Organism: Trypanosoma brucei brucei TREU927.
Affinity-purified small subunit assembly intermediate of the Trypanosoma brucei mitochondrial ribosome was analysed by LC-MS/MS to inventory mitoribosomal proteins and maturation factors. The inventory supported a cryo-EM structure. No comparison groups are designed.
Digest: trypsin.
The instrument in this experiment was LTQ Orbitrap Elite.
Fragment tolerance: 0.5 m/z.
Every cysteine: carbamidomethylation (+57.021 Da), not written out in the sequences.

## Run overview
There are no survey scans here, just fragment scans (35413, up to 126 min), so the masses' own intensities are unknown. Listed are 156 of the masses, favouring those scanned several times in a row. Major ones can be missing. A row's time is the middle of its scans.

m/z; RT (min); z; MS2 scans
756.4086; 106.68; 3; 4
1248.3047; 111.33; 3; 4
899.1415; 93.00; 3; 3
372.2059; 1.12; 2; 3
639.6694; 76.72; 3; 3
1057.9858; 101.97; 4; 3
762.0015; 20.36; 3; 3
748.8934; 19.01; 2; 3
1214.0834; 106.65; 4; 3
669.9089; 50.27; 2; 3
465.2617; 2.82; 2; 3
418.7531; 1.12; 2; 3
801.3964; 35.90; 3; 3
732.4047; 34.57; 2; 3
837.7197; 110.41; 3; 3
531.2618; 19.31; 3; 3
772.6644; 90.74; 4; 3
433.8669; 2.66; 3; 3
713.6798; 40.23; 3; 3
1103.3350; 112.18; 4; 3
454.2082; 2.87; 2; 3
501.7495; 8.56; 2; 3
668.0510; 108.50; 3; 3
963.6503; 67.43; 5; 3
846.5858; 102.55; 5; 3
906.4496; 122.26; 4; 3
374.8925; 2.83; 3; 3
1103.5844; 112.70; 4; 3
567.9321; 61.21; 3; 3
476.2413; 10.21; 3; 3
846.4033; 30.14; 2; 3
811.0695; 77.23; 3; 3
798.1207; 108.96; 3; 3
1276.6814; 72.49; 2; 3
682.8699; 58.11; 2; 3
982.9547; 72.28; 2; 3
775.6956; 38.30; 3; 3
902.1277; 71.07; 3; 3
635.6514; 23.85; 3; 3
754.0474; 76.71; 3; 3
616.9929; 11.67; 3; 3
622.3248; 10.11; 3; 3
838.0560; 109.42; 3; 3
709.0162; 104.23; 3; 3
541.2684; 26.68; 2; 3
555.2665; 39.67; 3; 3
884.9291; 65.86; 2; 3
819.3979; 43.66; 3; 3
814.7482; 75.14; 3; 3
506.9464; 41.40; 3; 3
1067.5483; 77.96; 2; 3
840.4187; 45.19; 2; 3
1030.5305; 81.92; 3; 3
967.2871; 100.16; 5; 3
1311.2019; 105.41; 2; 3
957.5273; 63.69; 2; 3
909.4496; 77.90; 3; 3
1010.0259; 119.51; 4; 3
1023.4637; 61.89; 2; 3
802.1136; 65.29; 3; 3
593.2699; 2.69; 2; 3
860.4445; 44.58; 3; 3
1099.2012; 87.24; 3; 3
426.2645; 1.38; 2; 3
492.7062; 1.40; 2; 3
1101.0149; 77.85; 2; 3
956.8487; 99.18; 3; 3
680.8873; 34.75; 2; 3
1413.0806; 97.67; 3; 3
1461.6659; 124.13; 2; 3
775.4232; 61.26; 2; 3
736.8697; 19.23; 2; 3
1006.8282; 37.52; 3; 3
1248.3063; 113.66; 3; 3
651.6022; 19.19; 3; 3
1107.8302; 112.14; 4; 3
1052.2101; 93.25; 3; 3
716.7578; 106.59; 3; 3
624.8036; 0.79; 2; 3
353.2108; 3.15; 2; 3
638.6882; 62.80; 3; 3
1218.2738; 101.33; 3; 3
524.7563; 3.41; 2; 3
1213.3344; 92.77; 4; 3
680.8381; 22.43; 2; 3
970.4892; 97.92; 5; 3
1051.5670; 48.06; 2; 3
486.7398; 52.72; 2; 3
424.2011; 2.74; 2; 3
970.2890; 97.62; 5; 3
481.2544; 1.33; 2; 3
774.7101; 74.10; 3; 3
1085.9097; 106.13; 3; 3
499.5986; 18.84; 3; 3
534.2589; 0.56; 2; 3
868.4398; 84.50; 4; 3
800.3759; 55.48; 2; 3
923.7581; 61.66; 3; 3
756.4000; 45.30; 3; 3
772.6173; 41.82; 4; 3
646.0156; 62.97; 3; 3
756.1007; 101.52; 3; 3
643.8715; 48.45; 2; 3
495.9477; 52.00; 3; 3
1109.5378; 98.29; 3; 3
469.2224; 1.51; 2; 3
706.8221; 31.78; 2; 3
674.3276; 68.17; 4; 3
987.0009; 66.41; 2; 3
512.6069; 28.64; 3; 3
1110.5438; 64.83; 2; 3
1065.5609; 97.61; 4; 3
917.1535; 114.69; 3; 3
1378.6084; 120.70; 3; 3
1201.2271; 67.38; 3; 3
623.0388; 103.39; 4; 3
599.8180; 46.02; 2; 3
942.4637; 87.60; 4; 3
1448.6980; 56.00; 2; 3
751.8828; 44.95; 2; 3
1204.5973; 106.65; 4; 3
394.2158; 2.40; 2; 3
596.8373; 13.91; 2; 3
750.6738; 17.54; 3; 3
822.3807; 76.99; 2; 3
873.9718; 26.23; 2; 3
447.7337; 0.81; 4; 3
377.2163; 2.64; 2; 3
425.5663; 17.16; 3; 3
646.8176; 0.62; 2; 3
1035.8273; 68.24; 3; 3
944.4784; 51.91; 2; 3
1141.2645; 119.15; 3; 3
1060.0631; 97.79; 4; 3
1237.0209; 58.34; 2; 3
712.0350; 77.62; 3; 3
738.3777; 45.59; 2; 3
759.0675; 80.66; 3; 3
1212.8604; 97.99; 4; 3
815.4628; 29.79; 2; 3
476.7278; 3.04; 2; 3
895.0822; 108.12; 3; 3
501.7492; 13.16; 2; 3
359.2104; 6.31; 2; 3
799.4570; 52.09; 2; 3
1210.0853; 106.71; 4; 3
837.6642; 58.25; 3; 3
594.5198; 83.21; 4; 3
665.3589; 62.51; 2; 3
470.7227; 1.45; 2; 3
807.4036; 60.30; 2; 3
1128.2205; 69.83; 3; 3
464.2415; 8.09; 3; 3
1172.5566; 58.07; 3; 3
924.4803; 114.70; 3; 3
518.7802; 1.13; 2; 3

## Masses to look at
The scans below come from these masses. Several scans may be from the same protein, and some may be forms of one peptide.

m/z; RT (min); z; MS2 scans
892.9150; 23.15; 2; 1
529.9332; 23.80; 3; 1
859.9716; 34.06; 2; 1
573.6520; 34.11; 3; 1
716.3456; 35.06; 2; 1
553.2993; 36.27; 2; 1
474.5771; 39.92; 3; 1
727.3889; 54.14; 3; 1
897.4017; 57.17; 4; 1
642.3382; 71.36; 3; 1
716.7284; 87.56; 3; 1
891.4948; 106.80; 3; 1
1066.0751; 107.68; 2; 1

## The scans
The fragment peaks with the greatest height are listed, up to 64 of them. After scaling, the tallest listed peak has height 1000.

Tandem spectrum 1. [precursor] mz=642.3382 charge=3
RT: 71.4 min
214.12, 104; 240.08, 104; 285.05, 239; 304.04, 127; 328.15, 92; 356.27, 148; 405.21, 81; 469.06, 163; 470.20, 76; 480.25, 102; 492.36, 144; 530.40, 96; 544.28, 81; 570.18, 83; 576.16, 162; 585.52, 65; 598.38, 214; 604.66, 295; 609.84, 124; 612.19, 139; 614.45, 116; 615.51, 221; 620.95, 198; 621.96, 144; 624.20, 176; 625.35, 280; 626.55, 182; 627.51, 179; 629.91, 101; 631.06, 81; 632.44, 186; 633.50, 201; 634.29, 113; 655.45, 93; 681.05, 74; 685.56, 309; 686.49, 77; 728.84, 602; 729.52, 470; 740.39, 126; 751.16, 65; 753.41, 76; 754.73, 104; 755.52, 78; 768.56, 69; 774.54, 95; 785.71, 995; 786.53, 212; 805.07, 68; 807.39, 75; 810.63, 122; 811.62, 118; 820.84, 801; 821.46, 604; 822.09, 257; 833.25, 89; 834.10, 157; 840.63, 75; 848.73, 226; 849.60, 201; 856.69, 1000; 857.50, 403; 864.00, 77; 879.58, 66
Fragment matches: y2 at 304.04 | y9 2+ at 576.16 | y11 2+ at 685.56 | y12 2+ at 728.84 | y13 2+ at 785.71 | y14 2+ at 820.84 | y15 2+ at 856.69 | b3 at 214.12 | b4 at 285.05 | b5 at 356.27 | b6 at 469.06 | b9 at 774.54 | b13 2+ or y16 3+ at 604.66
Interpretation: GGVAALSFASLFSLYHER
How sure: probable, 95%

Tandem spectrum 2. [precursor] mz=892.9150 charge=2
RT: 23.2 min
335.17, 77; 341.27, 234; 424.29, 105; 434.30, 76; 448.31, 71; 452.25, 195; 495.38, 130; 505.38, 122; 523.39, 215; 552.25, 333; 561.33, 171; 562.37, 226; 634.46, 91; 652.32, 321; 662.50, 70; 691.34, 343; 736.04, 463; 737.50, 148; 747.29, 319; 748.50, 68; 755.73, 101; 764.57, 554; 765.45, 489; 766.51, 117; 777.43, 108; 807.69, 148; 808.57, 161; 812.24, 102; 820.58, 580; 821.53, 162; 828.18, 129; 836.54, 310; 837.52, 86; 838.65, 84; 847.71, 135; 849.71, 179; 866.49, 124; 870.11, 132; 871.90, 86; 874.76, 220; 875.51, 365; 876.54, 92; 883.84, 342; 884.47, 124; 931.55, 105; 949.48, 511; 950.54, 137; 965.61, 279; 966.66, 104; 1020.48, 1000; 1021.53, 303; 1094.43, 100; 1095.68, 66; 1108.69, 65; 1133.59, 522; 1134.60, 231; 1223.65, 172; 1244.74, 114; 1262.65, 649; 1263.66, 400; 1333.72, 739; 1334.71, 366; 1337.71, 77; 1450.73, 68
Fragment matches: y2 at 335.17 | y3 at 448.31 | y4 at 562.37 | y5 at 691.34 | y6 at 820.58 | y7 at 949.48 | y8 at 1020.48 | y9 at 1133.59 | y10 at 1262.65 | y11 at 1333.72 | y12 2+ at 736.04 | y13 2+ at 764.57 | y15 2+ at 849.71 | b5 at 452.25 | b6 at 523.39 | b7 at 652.32 | b9 at 836.54 | b10 at 965.61 | b12 at 1223.65 | b13 at 1337.71 | b14 at 1450.73 | y7-H2O at 931.55 | b5-H2O at 434.30 | b6-H2O at 505.38 | b7-H2O at 634.46 | a5 at 424.29 | a6 at 495.38 | a8 at 737.50 | precursor-H2O 2+ at 883.84 | y6 isotope at 821.53 | b9 isotope at 837.52 | y7 isotope at 950.54 | b10 isotope at 966.66 | y8 isotope at 1021.53 | y9 isotope at 1134.60 | y10 isotope at 1263.66 | y11 isotope at 1334.71
Interpretation: SGIGHAELAEEENLCR
How sure: secure, 99%

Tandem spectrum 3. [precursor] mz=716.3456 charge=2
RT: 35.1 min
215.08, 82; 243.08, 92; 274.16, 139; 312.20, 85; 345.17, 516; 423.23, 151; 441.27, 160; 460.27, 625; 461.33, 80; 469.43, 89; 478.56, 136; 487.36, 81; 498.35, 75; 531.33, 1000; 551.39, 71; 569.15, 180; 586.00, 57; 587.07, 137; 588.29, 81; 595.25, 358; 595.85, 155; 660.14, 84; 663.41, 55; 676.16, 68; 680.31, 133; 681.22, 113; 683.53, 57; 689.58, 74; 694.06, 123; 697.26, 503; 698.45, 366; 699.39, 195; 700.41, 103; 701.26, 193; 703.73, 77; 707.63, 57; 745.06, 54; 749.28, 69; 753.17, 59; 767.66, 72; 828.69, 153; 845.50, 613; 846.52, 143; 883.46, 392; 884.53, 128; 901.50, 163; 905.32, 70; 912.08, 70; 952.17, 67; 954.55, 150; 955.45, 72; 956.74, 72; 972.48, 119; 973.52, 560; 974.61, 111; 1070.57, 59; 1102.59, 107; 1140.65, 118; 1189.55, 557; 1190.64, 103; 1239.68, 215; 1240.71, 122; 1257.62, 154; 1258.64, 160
Fragment matches: y2 at 274.16 | y3 at 345.17 | y4 at 460.27 | y5 at 531.33 | y7 at 845.50 | y7 2+ at 423.23 | y8 at 973.52 | y8 2+ at 487.36 | y9 at 1102.59 | y10 at 1189.55 | y10 2+ at 595.25 | b2 at 243.08 | b7 at 901.50 | b8 at 972.48 | b11 at 1257.62 | b3-H2O at 312.20 | b4-H2O at 441.27 | b6-H2O at 697.26 | b7-H2O at 883.46 | b9-NH3 at 1070.57 | b11-H2O at 1239.68 | a2 at 215.08 | y4 isotope at 461.33 | y7 isotope at 846.52 | b7-H2O isotope at 884.53 | y8 isotope at 974.61 | y10 isotope at 1190.64 | b11-H2O isotope at 1240.71
Interpretation: EISEQQWADAVR
How sure: secure, 99%

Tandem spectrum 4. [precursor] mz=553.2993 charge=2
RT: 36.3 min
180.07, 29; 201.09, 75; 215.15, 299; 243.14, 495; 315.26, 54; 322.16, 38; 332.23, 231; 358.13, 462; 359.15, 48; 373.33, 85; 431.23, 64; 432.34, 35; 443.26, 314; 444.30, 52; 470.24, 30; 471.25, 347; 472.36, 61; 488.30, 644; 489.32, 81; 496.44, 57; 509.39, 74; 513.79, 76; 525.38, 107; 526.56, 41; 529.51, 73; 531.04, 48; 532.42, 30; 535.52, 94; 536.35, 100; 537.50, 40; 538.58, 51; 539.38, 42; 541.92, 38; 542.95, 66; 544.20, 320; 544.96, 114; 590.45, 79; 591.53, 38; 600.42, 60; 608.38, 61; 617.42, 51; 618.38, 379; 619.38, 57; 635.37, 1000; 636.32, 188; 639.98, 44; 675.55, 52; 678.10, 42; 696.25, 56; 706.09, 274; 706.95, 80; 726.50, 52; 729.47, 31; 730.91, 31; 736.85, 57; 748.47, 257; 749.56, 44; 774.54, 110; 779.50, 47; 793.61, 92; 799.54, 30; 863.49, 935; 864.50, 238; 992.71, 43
Fragment matches: y3 at 332.23 | y4 at 431.23 | y5 at 488.30 | y6 at 635.37 | y7 at 748.47 | y8 at 863.49 | b2 at 243.14 | b3 at 358.13 | b4 at 471.25 | b5 at 618.38 | b7 at 774.54 | y2-NH3 at 201.09 | y3-NH3 at 315.26 | b5-H2O at 600.42 | a2 at 215.15 | a4 at 443.26 | precursor-H2O 2+ at 544.20 | b3 isotope at 359.15 | b4 isotope at 472.36 | y5 isotope at 489.32 | b5 isotope at 619.38 | y6 isotope at 636.32 | y7 isotope at 749.56 | y8 isotope at 864.50
Interpretation: LEDIFGVNAK
How sure: secure, 99%

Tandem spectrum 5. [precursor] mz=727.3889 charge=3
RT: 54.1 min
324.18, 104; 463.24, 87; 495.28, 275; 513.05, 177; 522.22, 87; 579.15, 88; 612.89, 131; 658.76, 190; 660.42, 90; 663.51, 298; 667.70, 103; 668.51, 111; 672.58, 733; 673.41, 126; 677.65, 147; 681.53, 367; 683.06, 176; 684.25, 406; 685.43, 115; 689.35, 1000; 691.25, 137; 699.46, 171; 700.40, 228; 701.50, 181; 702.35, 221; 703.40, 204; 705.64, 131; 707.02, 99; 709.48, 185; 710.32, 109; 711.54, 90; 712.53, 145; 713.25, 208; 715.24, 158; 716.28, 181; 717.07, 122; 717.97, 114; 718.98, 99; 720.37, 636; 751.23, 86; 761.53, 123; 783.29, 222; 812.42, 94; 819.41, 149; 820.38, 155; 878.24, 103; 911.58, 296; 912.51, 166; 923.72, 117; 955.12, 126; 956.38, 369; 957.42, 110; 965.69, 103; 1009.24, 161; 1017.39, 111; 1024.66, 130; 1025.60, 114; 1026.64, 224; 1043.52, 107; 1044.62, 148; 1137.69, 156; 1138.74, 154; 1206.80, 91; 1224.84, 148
Fragment matches: y4 at 495.28 | y6 at 720.37 | y7 at 819.41 | y8 at 956.38 | y9 at 1043.52 | y9 2+ at 522.22 | y10 2+ at 579.15 | y12 2+ at 699.46 | y17 2+ at 955.12 | y18 3+ at 689.35 | b6 at 684.25 | b7 at 783.29 | b8 at 911.58 | b9 at 1024.66 | b9 2+ at 513.05 | b10 at 1137.69 | b11 at 1224.84 | b11 2+ at 612.89 | b12 2+ at 681.53 | b16 2+ at 923.72 | y6-H2O at 702.35 | b12-H2O 2+ at 672.58 | b6 isotope at 685.43 | b8 isotope at 912.51 | y8 isotope at 957.42
Interpretation: DRAEVLVQLLSHVPQCTSK
How sure: secure, 99%

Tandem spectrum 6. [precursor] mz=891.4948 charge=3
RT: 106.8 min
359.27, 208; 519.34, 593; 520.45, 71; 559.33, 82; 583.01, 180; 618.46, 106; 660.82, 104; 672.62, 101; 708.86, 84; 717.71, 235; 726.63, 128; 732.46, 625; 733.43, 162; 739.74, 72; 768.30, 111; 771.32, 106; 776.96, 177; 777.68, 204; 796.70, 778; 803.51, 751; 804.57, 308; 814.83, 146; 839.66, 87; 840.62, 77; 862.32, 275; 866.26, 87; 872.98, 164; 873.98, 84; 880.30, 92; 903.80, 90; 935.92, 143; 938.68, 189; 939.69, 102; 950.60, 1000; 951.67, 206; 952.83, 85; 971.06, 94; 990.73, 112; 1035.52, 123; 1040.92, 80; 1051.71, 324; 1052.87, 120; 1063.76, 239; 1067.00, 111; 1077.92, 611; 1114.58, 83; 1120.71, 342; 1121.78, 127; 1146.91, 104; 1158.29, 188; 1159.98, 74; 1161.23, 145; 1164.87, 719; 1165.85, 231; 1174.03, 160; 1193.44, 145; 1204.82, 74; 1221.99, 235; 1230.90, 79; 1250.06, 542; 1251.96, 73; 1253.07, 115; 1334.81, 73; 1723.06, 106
Fragment matches: y3 at 359.27 | y4 at 519.34 | y5 at 618.46 | y6 at 732.46 | y7 at 803.51 | y8 at 950.60 | y9 at 1063.76 | y10 at 1120.71 | y12 at 1334.81 | y22 2+ at 1174.03 | y23 2+ at 1230.90 | b8 at 839.66 | b9 at 938.68 | b10 at 1051.71 | b11 at 1164.87 | b11 2+ at 583.01 | b12 at 1251.96 | b14 2+ at 726.63 | b15 2+ at 776.96 | b17 at 1723.06 | b17 2+ at 862.32 | b18 2+ at 935.92 | b19 2+ at 971.06 | b21 2+ at 1077.92 | b23 2+ at 1193.44 | b24 2+ at 1250.06 | y11-NH3 at 1204.82 | b14-H2O 2+ at 717.71 | b15-H2O 2+ at 768.30 | b16-H2O 2+ at 796.70 | y4 isotope at 520.45 | y6 isotope at 733.43 | y7 isotope at 804.57 | b9 isotope at 939.69 | y8 isotope at 951.67 | b10 isotope at 1052.87 | y10 isotope at 1121.78 | b11 isotope at 1165.85
Interpretation: VLNPQSSIVLLSSLTGIFANVCALR
How sure: secure, 99%

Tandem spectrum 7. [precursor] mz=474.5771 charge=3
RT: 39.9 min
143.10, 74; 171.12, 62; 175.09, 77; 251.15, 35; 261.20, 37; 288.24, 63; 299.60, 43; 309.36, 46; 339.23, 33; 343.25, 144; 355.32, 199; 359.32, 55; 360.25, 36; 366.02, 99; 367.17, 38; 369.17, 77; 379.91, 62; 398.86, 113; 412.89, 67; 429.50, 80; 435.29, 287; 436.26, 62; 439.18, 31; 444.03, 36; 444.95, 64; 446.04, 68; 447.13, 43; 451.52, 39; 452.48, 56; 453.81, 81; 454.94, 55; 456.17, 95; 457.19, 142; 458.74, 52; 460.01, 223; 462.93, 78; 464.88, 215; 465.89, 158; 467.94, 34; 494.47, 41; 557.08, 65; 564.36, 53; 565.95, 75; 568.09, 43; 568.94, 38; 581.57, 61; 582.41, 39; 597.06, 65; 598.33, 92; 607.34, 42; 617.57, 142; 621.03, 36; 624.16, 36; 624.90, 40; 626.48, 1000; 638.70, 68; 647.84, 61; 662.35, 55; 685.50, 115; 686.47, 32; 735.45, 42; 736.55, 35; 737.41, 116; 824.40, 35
Fragment matches: y1 at 175.09 | y2 at 288.24 | y3 at 435.29 | y4 at 598.33 | y5 at 685.50 | y11 2+ at 626.48 | b2 at 171.12 | b8 at 737.41 | b8 2+ at 369.17 | b9 at 824.40 | y11-H2O 2+ at 617.57 | a2 at 143.10 | b4 or y5 2+ at 343.25 | y3 isotope at 436.26 | y5 isotope at 686.47
Interpretation: GLDGHSGISYFLR
How sure: secure, 99%

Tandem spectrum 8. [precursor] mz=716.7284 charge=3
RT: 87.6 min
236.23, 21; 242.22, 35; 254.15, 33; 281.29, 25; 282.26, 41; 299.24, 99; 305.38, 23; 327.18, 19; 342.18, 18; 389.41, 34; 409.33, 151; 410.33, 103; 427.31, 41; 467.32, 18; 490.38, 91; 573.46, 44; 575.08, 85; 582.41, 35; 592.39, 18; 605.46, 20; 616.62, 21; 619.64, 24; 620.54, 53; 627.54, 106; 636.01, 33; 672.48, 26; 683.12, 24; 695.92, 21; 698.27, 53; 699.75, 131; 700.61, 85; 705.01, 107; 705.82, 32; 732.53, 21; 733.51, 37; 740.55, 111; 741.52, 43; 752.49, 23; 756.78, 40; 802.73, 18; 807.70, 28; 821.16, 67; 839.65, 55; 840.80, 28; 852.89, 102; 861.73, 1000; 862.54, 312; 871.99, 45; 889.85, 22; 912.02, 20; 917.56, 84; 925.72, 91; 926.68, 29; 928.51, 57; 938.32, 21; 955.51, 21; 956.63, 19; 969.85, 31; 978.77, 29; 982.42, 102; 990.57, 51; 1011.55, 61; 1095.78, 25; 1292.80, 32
Fragment matches: y3 at 389.41 | y4 at 490.38 | y5 at 627.54 | y6 at 740.55 | y7 at 839.65 | y12 2+ at 699.75 | y15 2+ at 861.73 | y15 3+ at 575.08 | y16 2+ at 925.72 | y17 2+ at 982.42 | b3 at 299.24 | b4 at 427.31 | b13 2+ at 705.01 | b3-H2O at 281.29 | b3-NH3 at 282.26 | b4-H2O at 409.33 | b7-H2O at 732.53 | b7-NH3 at 733.51 | b9-H2O at 990.57 | b13-H2O 2+ at 695.92 | b14-H2O 2+ at 752.49 | y15-H2O 2+ or y15-NH3 2+ at 852.89 | y6 isotope at 741.52 | y7 isotope at 840.80
Interpretation: QGLQPLLEETAEVLHTLTR
How sure: secure, 99%

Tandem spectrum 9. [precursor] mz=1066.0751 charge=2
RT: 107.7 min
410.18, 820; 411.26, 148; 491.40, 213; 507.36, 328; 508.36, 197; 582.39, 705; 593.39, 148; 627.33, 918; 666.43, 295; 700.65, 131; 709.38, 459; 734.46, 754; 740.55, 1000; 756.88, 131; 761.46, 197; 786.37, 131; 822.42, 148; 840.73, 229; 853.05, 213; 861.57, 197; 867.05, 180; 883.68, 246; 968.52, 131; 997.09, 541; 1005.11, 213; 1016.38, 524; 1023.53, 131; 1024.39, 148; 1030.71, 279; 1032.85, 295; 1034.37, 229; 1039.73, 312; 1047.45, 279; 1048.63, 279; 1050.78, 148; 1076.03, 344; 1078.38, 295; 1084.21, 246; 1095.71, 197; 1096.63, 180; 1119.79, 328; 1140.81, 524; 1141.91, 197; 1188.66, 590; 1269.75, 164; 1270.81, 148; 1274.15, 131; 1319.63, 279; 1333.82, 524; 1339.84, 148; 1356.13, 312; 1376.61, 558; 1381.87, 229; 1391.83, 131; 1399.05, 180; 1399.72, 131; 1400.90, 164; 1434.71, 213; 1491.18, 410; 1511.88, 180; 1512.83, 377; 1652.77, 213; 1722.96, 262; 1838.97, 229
Compared with scan 8, this peptide measures about 17.03 Da lighter. Recurring here: scan 8's y5, y6 and y15 2+. Shifted by that mass: scan 8's b4 to 410.18.
Fragment matches: y5 at 627.33 | y6 at 740.55 | y8 at 968.52 | y9 at 1039.73 | y10 at 1140.81 | y11 at 1269.75 | y12 at 1399.05 | y13 at 1511.88 | y13 2+ at 756.88 | y15 2+ at 861.57 | b4 at 410.18 | b5 at 507.36 | b13 at 1391.83 | y12-NH3 at 1381.87 | b17-NH3 at 1838.97 | b4 isotope at 411.26 | y10 isotope at 1141.91 | y11 isotope at 1270.81
Interpretation: (pyro)-QGLQPLLEETAEVLHTLTR
How sure: secure, 99%

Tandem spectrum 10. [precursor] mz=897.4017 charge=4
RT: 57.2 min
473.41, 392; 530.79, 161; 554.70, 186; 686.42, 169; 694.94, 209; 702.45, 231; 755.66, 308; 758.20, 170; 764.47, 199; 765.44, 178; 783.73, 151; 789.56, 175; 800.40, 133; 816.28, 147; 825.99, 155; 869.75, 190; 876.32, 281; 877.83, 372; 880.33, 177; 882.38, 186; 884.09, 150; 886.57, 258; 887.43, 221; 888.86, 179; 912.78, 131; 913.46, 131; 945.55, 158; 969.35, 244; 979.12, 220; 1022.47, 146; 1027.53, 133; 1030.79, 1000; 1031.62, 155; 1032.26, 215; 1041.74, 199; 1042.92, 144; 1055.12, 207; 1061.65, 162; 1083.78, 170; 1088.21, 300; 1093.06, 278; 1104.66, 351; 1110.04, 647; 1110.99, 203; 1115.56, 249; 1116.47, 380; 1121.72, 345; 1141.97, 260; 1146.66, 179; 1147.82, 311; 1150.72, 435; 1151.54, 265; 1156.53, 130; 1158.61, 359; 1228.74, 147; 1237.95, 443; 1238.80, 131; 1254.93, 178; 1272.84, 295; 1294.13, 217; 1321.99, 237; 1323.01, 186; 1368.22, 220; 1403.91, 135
Fragment matches: y8 at 945.55 | y8 2+ at 473.41 | y9 2+ at 530.79 | y11 at 1272.84 | y12 2+ at 702.45 | y18 2+ at 1030.79 | y20 2+ at 1156.53 | y21 2+ at 1237.95 | y27 3+ at 1055.12 | y29 3+ at 1121.72 | y30 3+ at 1150.72 | b13 2+ at 764.47 | b23 2+ at 1321.99 | b29 3+ at 1110.04 | b30 3+ at 1147.82 | y25 3+ or b17-H2O 2+ at 969.35
Interpretation: HSTVEQTAMQYNDPMSLVEMPDDGLTREELK and a sodium ion in place of a proton (+21.982 Da), position not fixed by the fragments
How sure: probable, 90%

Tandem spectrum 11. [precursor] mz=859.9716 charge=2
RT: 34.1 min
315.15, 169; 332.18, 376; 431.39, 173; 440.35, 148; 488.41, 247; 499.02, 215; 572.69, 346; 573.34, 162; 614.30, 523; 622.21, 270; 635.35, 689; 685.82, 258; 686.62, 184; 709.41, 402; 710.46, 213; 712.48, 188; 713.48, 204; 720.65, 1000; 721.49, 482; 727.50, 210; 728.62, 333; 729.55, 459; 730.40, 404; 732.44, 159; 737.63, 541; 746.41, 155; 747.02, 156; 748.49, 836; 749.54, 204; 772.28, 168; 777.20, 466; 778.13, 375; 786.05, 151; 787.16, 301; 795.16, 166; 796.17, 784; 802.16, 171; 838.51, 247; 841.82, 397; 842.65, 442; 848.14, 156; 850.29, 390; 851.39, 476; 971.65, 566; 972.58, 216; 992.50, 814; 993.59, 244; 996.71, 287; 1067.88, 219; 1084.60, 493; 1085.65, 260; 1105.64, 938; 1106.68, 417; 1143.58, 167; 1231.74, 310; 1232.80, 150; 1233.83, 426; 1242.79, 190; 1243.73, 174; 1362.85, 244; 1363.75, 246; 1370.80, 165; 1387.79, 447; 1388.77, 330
Relative to scan 4, the neutral mass is about 613.34 Da heavier. Shared peaks include scan 4's y3, y4, y5, y6 and y7. Shifted by that mass: that scan's b3 to 971.65 (b8 here), b4 to 1084.60 (b9 here), b5 to 1231.74 (b10 here), b7 to 1387.79 (b12 here).
Fragment matches: y3 at 332.18 | y4 at 431.39 | y5 at 488.41 | y6 at 635.35 | y7 at 748.49 | y9 at 992.50 | y10 at 1105.64 | y11 at 1233.83 | y12 at 1362.85 | y13 2+ at 746.41 | y14 2+ at 796.17 | b5 at 614.30 | b6 at 727.50 | b8 at 971.65 | b9 at 1084.60 | b10 at 1231.74 | b12 at 1387.79 | y3-NH3 at 315.15 | b6-H2O at 709.41 | b7-H2O at 838.51 | b12-NH3 at 1370.80 | b14 2+ or y14-H2O 2+ at 787.16 | y7 isotope at 749.54 | b8 isotope at 972.58 | y9 isotope at 993.59 | b9 isotope at 1085.65 | y10 isotope at 1106.68 | b10 isotope at 1232.80 | y12 isotope at 1363.75 | b12 isotope at 1388.77
Interpretation: KVEEKLEDIFGVNAK
How sure: secure, 99%

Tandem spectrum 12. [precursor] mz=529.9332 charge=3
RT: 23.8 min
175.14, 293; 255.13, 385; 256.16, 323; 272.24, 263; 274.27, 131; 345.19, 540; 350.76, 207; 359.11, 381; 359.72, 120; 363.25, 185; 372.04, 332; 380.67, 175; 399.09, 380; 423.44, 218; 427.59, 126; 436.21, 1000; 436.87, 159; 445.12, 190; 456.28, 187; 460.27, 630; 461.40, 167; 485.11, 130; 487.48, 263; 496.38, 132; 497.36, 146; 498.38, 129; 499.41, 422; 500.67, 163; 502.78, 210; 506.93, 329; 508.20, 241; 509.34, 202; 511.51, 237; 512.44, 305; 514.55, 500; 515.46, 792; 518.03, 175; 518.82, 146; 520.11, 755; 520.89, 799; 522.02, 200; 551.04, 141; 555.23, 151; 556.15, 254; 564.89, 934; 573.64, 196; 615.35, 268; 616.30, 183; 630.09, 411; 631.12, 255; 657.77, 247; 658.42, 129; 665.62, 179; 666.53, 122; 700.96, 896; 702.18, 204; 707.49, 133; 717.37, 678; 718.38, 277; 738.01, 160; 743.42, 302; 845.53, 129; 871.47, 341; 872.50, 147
Compared with scan 3, the neutral mass is about 156.10 Da heavier. The peaks in common include that scan's y2, y3, y4, y7, y7 2+ and y8 2+.
Fragment matches: y1 at 175.14 | y2 at 274.27 | y3 at 345.19 | y4 at 460.27 | y6 at 717.37 | y6 2+ at 359.11 | y7 at 845.53 | y7 2+ at 423.44 | y8 2+ at 487.48 | b5 at 615.35 | b6 at 743.42 | b6 2+ at 372.04 | b7 at 871.47 | b7 2+ at 436.21 | b9 2+ at 564.89 | b11 2+ at 657.77 | b6-H2O 2+ at 363.25 | b12 2+ or y12-H2O 2+ at 707.49 | y4 isotope at 461.40 | y6 isotope at 718.38 | b7 isotope at 872.50
Interpretation: REISEQQWADAVR
How sure: secure, 99%

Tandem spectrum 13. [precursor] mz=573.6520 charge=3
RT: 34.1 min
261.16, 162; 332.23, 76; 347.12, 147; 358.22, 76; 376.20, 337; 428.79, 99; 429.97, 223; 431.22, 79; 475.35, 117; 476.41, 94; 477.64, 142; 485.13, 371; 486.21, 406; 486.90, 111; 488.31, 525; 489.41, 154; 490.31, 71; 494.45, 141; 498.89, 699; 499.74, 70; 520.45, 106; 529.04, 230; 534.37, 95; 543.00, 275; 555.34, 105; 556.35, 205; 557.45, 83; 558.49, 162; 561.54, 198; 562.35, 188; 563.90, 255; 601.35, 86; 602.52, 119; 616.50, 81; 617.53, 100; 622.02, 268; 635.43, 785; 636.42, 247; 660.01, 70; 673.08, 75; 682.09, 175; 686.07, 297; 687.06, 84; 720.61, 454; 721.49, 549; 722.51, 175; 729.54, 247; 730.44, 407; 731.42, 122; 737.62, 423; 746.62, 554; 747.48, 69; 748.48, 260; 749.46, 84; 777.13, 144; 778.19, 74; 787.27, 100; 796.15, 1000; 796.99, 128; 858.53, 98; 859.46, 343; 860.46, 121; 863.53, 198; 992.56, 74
The same neutral mass as scan 11, at another charge and at about the same time. Shared peaks include that scan's y3, y4, y5, y6, y7, y9, y13 2+ and y14 2+.
Fragment matches: y3 at 332.23 | y4 at 431.22 | y5 at 488.31 | y6 at 635.43 | y7 at 748.48 | y8 at 863.53 | y9 at 992.56 | y11 2+ at 617.53 | y12 2+ at 682.09 | y13 2+ at 746.62 | y14 2+ at 796.15 | b7 2+ at 428.79 | b9 2+ at 543.00 | b10 2+ at 616.50 | y12-H2O 2+ at 673.08 | b4 or b8 2+ at 486.21 | y5 isotope at 489.41 | y6 isotope at 636.42 | y7 isotope at 749.46
Interpretation: KVEEKLEDIFGVNAK
How sure: probable, 90%

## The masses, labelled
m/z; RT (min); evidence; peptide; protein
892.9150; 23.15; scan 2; SGIGHAELAEEENLCR; Uncharacterized protein (Q384P0)
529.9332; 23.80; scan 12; REISEQQWADAVR; Methyltransferase (Q385R2)
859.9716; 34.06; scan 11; KVEEKLEDIFGVNAK; Methyltransferase (Q385R2)
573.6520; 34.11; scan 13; KVEEKLEDIFGVNAK; Methyltransferase (Q385R2)
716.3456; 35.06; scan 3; EISEQQWADAVR; Methyltransferase (Q385R2)
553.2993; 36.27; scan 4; LEDIFGVNAK; Methyltransferase (Q385R2)
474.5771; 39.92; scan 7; GLDGHSGISYFLR; Uncharacterized protein (Q384P0)
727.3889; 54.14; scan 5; DRAEVLVQLLSHVPQCTSK; Uncharacterized protein (Q384P0)
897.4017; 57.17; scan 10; HSTVEQTAMQYNDPMSLVEMPDDGLTREELK with a sodium ion in place of a proton (+21.982 Da); the site is not settled; Methyltransferase (Q385R2)
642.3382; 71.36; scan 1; GGVAALSFASLFSLYHER; Uncharacterized protein (Q384P0)
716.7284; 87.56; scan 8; QGLQPLLEETAEVLHTLTR; Uncharacterized protein (Q384P0)
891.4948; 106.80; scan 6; VLNPQSSIVLLSSLTGIFANVCALR; Uncharacterized protein (Q384P0)
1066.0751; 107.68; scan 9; (pyro)-QGLQPLLEETAEVLHTLTR; Uncharacterized protein (Q384P0)

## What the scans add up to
- Scans 1, 2, 5, 6, 7, 8 and 9: 6 peptides of Uncharacterized protein (Tb11.02.5660, Q384P0). These scans cover residues 16-33, 145-163, 197-221, 230-242, 265-280 and 341-359 of its 419 residues.
- Scans 3, 4, 10, 11, 12 and 13: 5 peptides of Methyltransferase (Tb11.02.2710, Q385R2). These scans cover residues 911-941, 955-969 and 985-997 of its 1041 residues.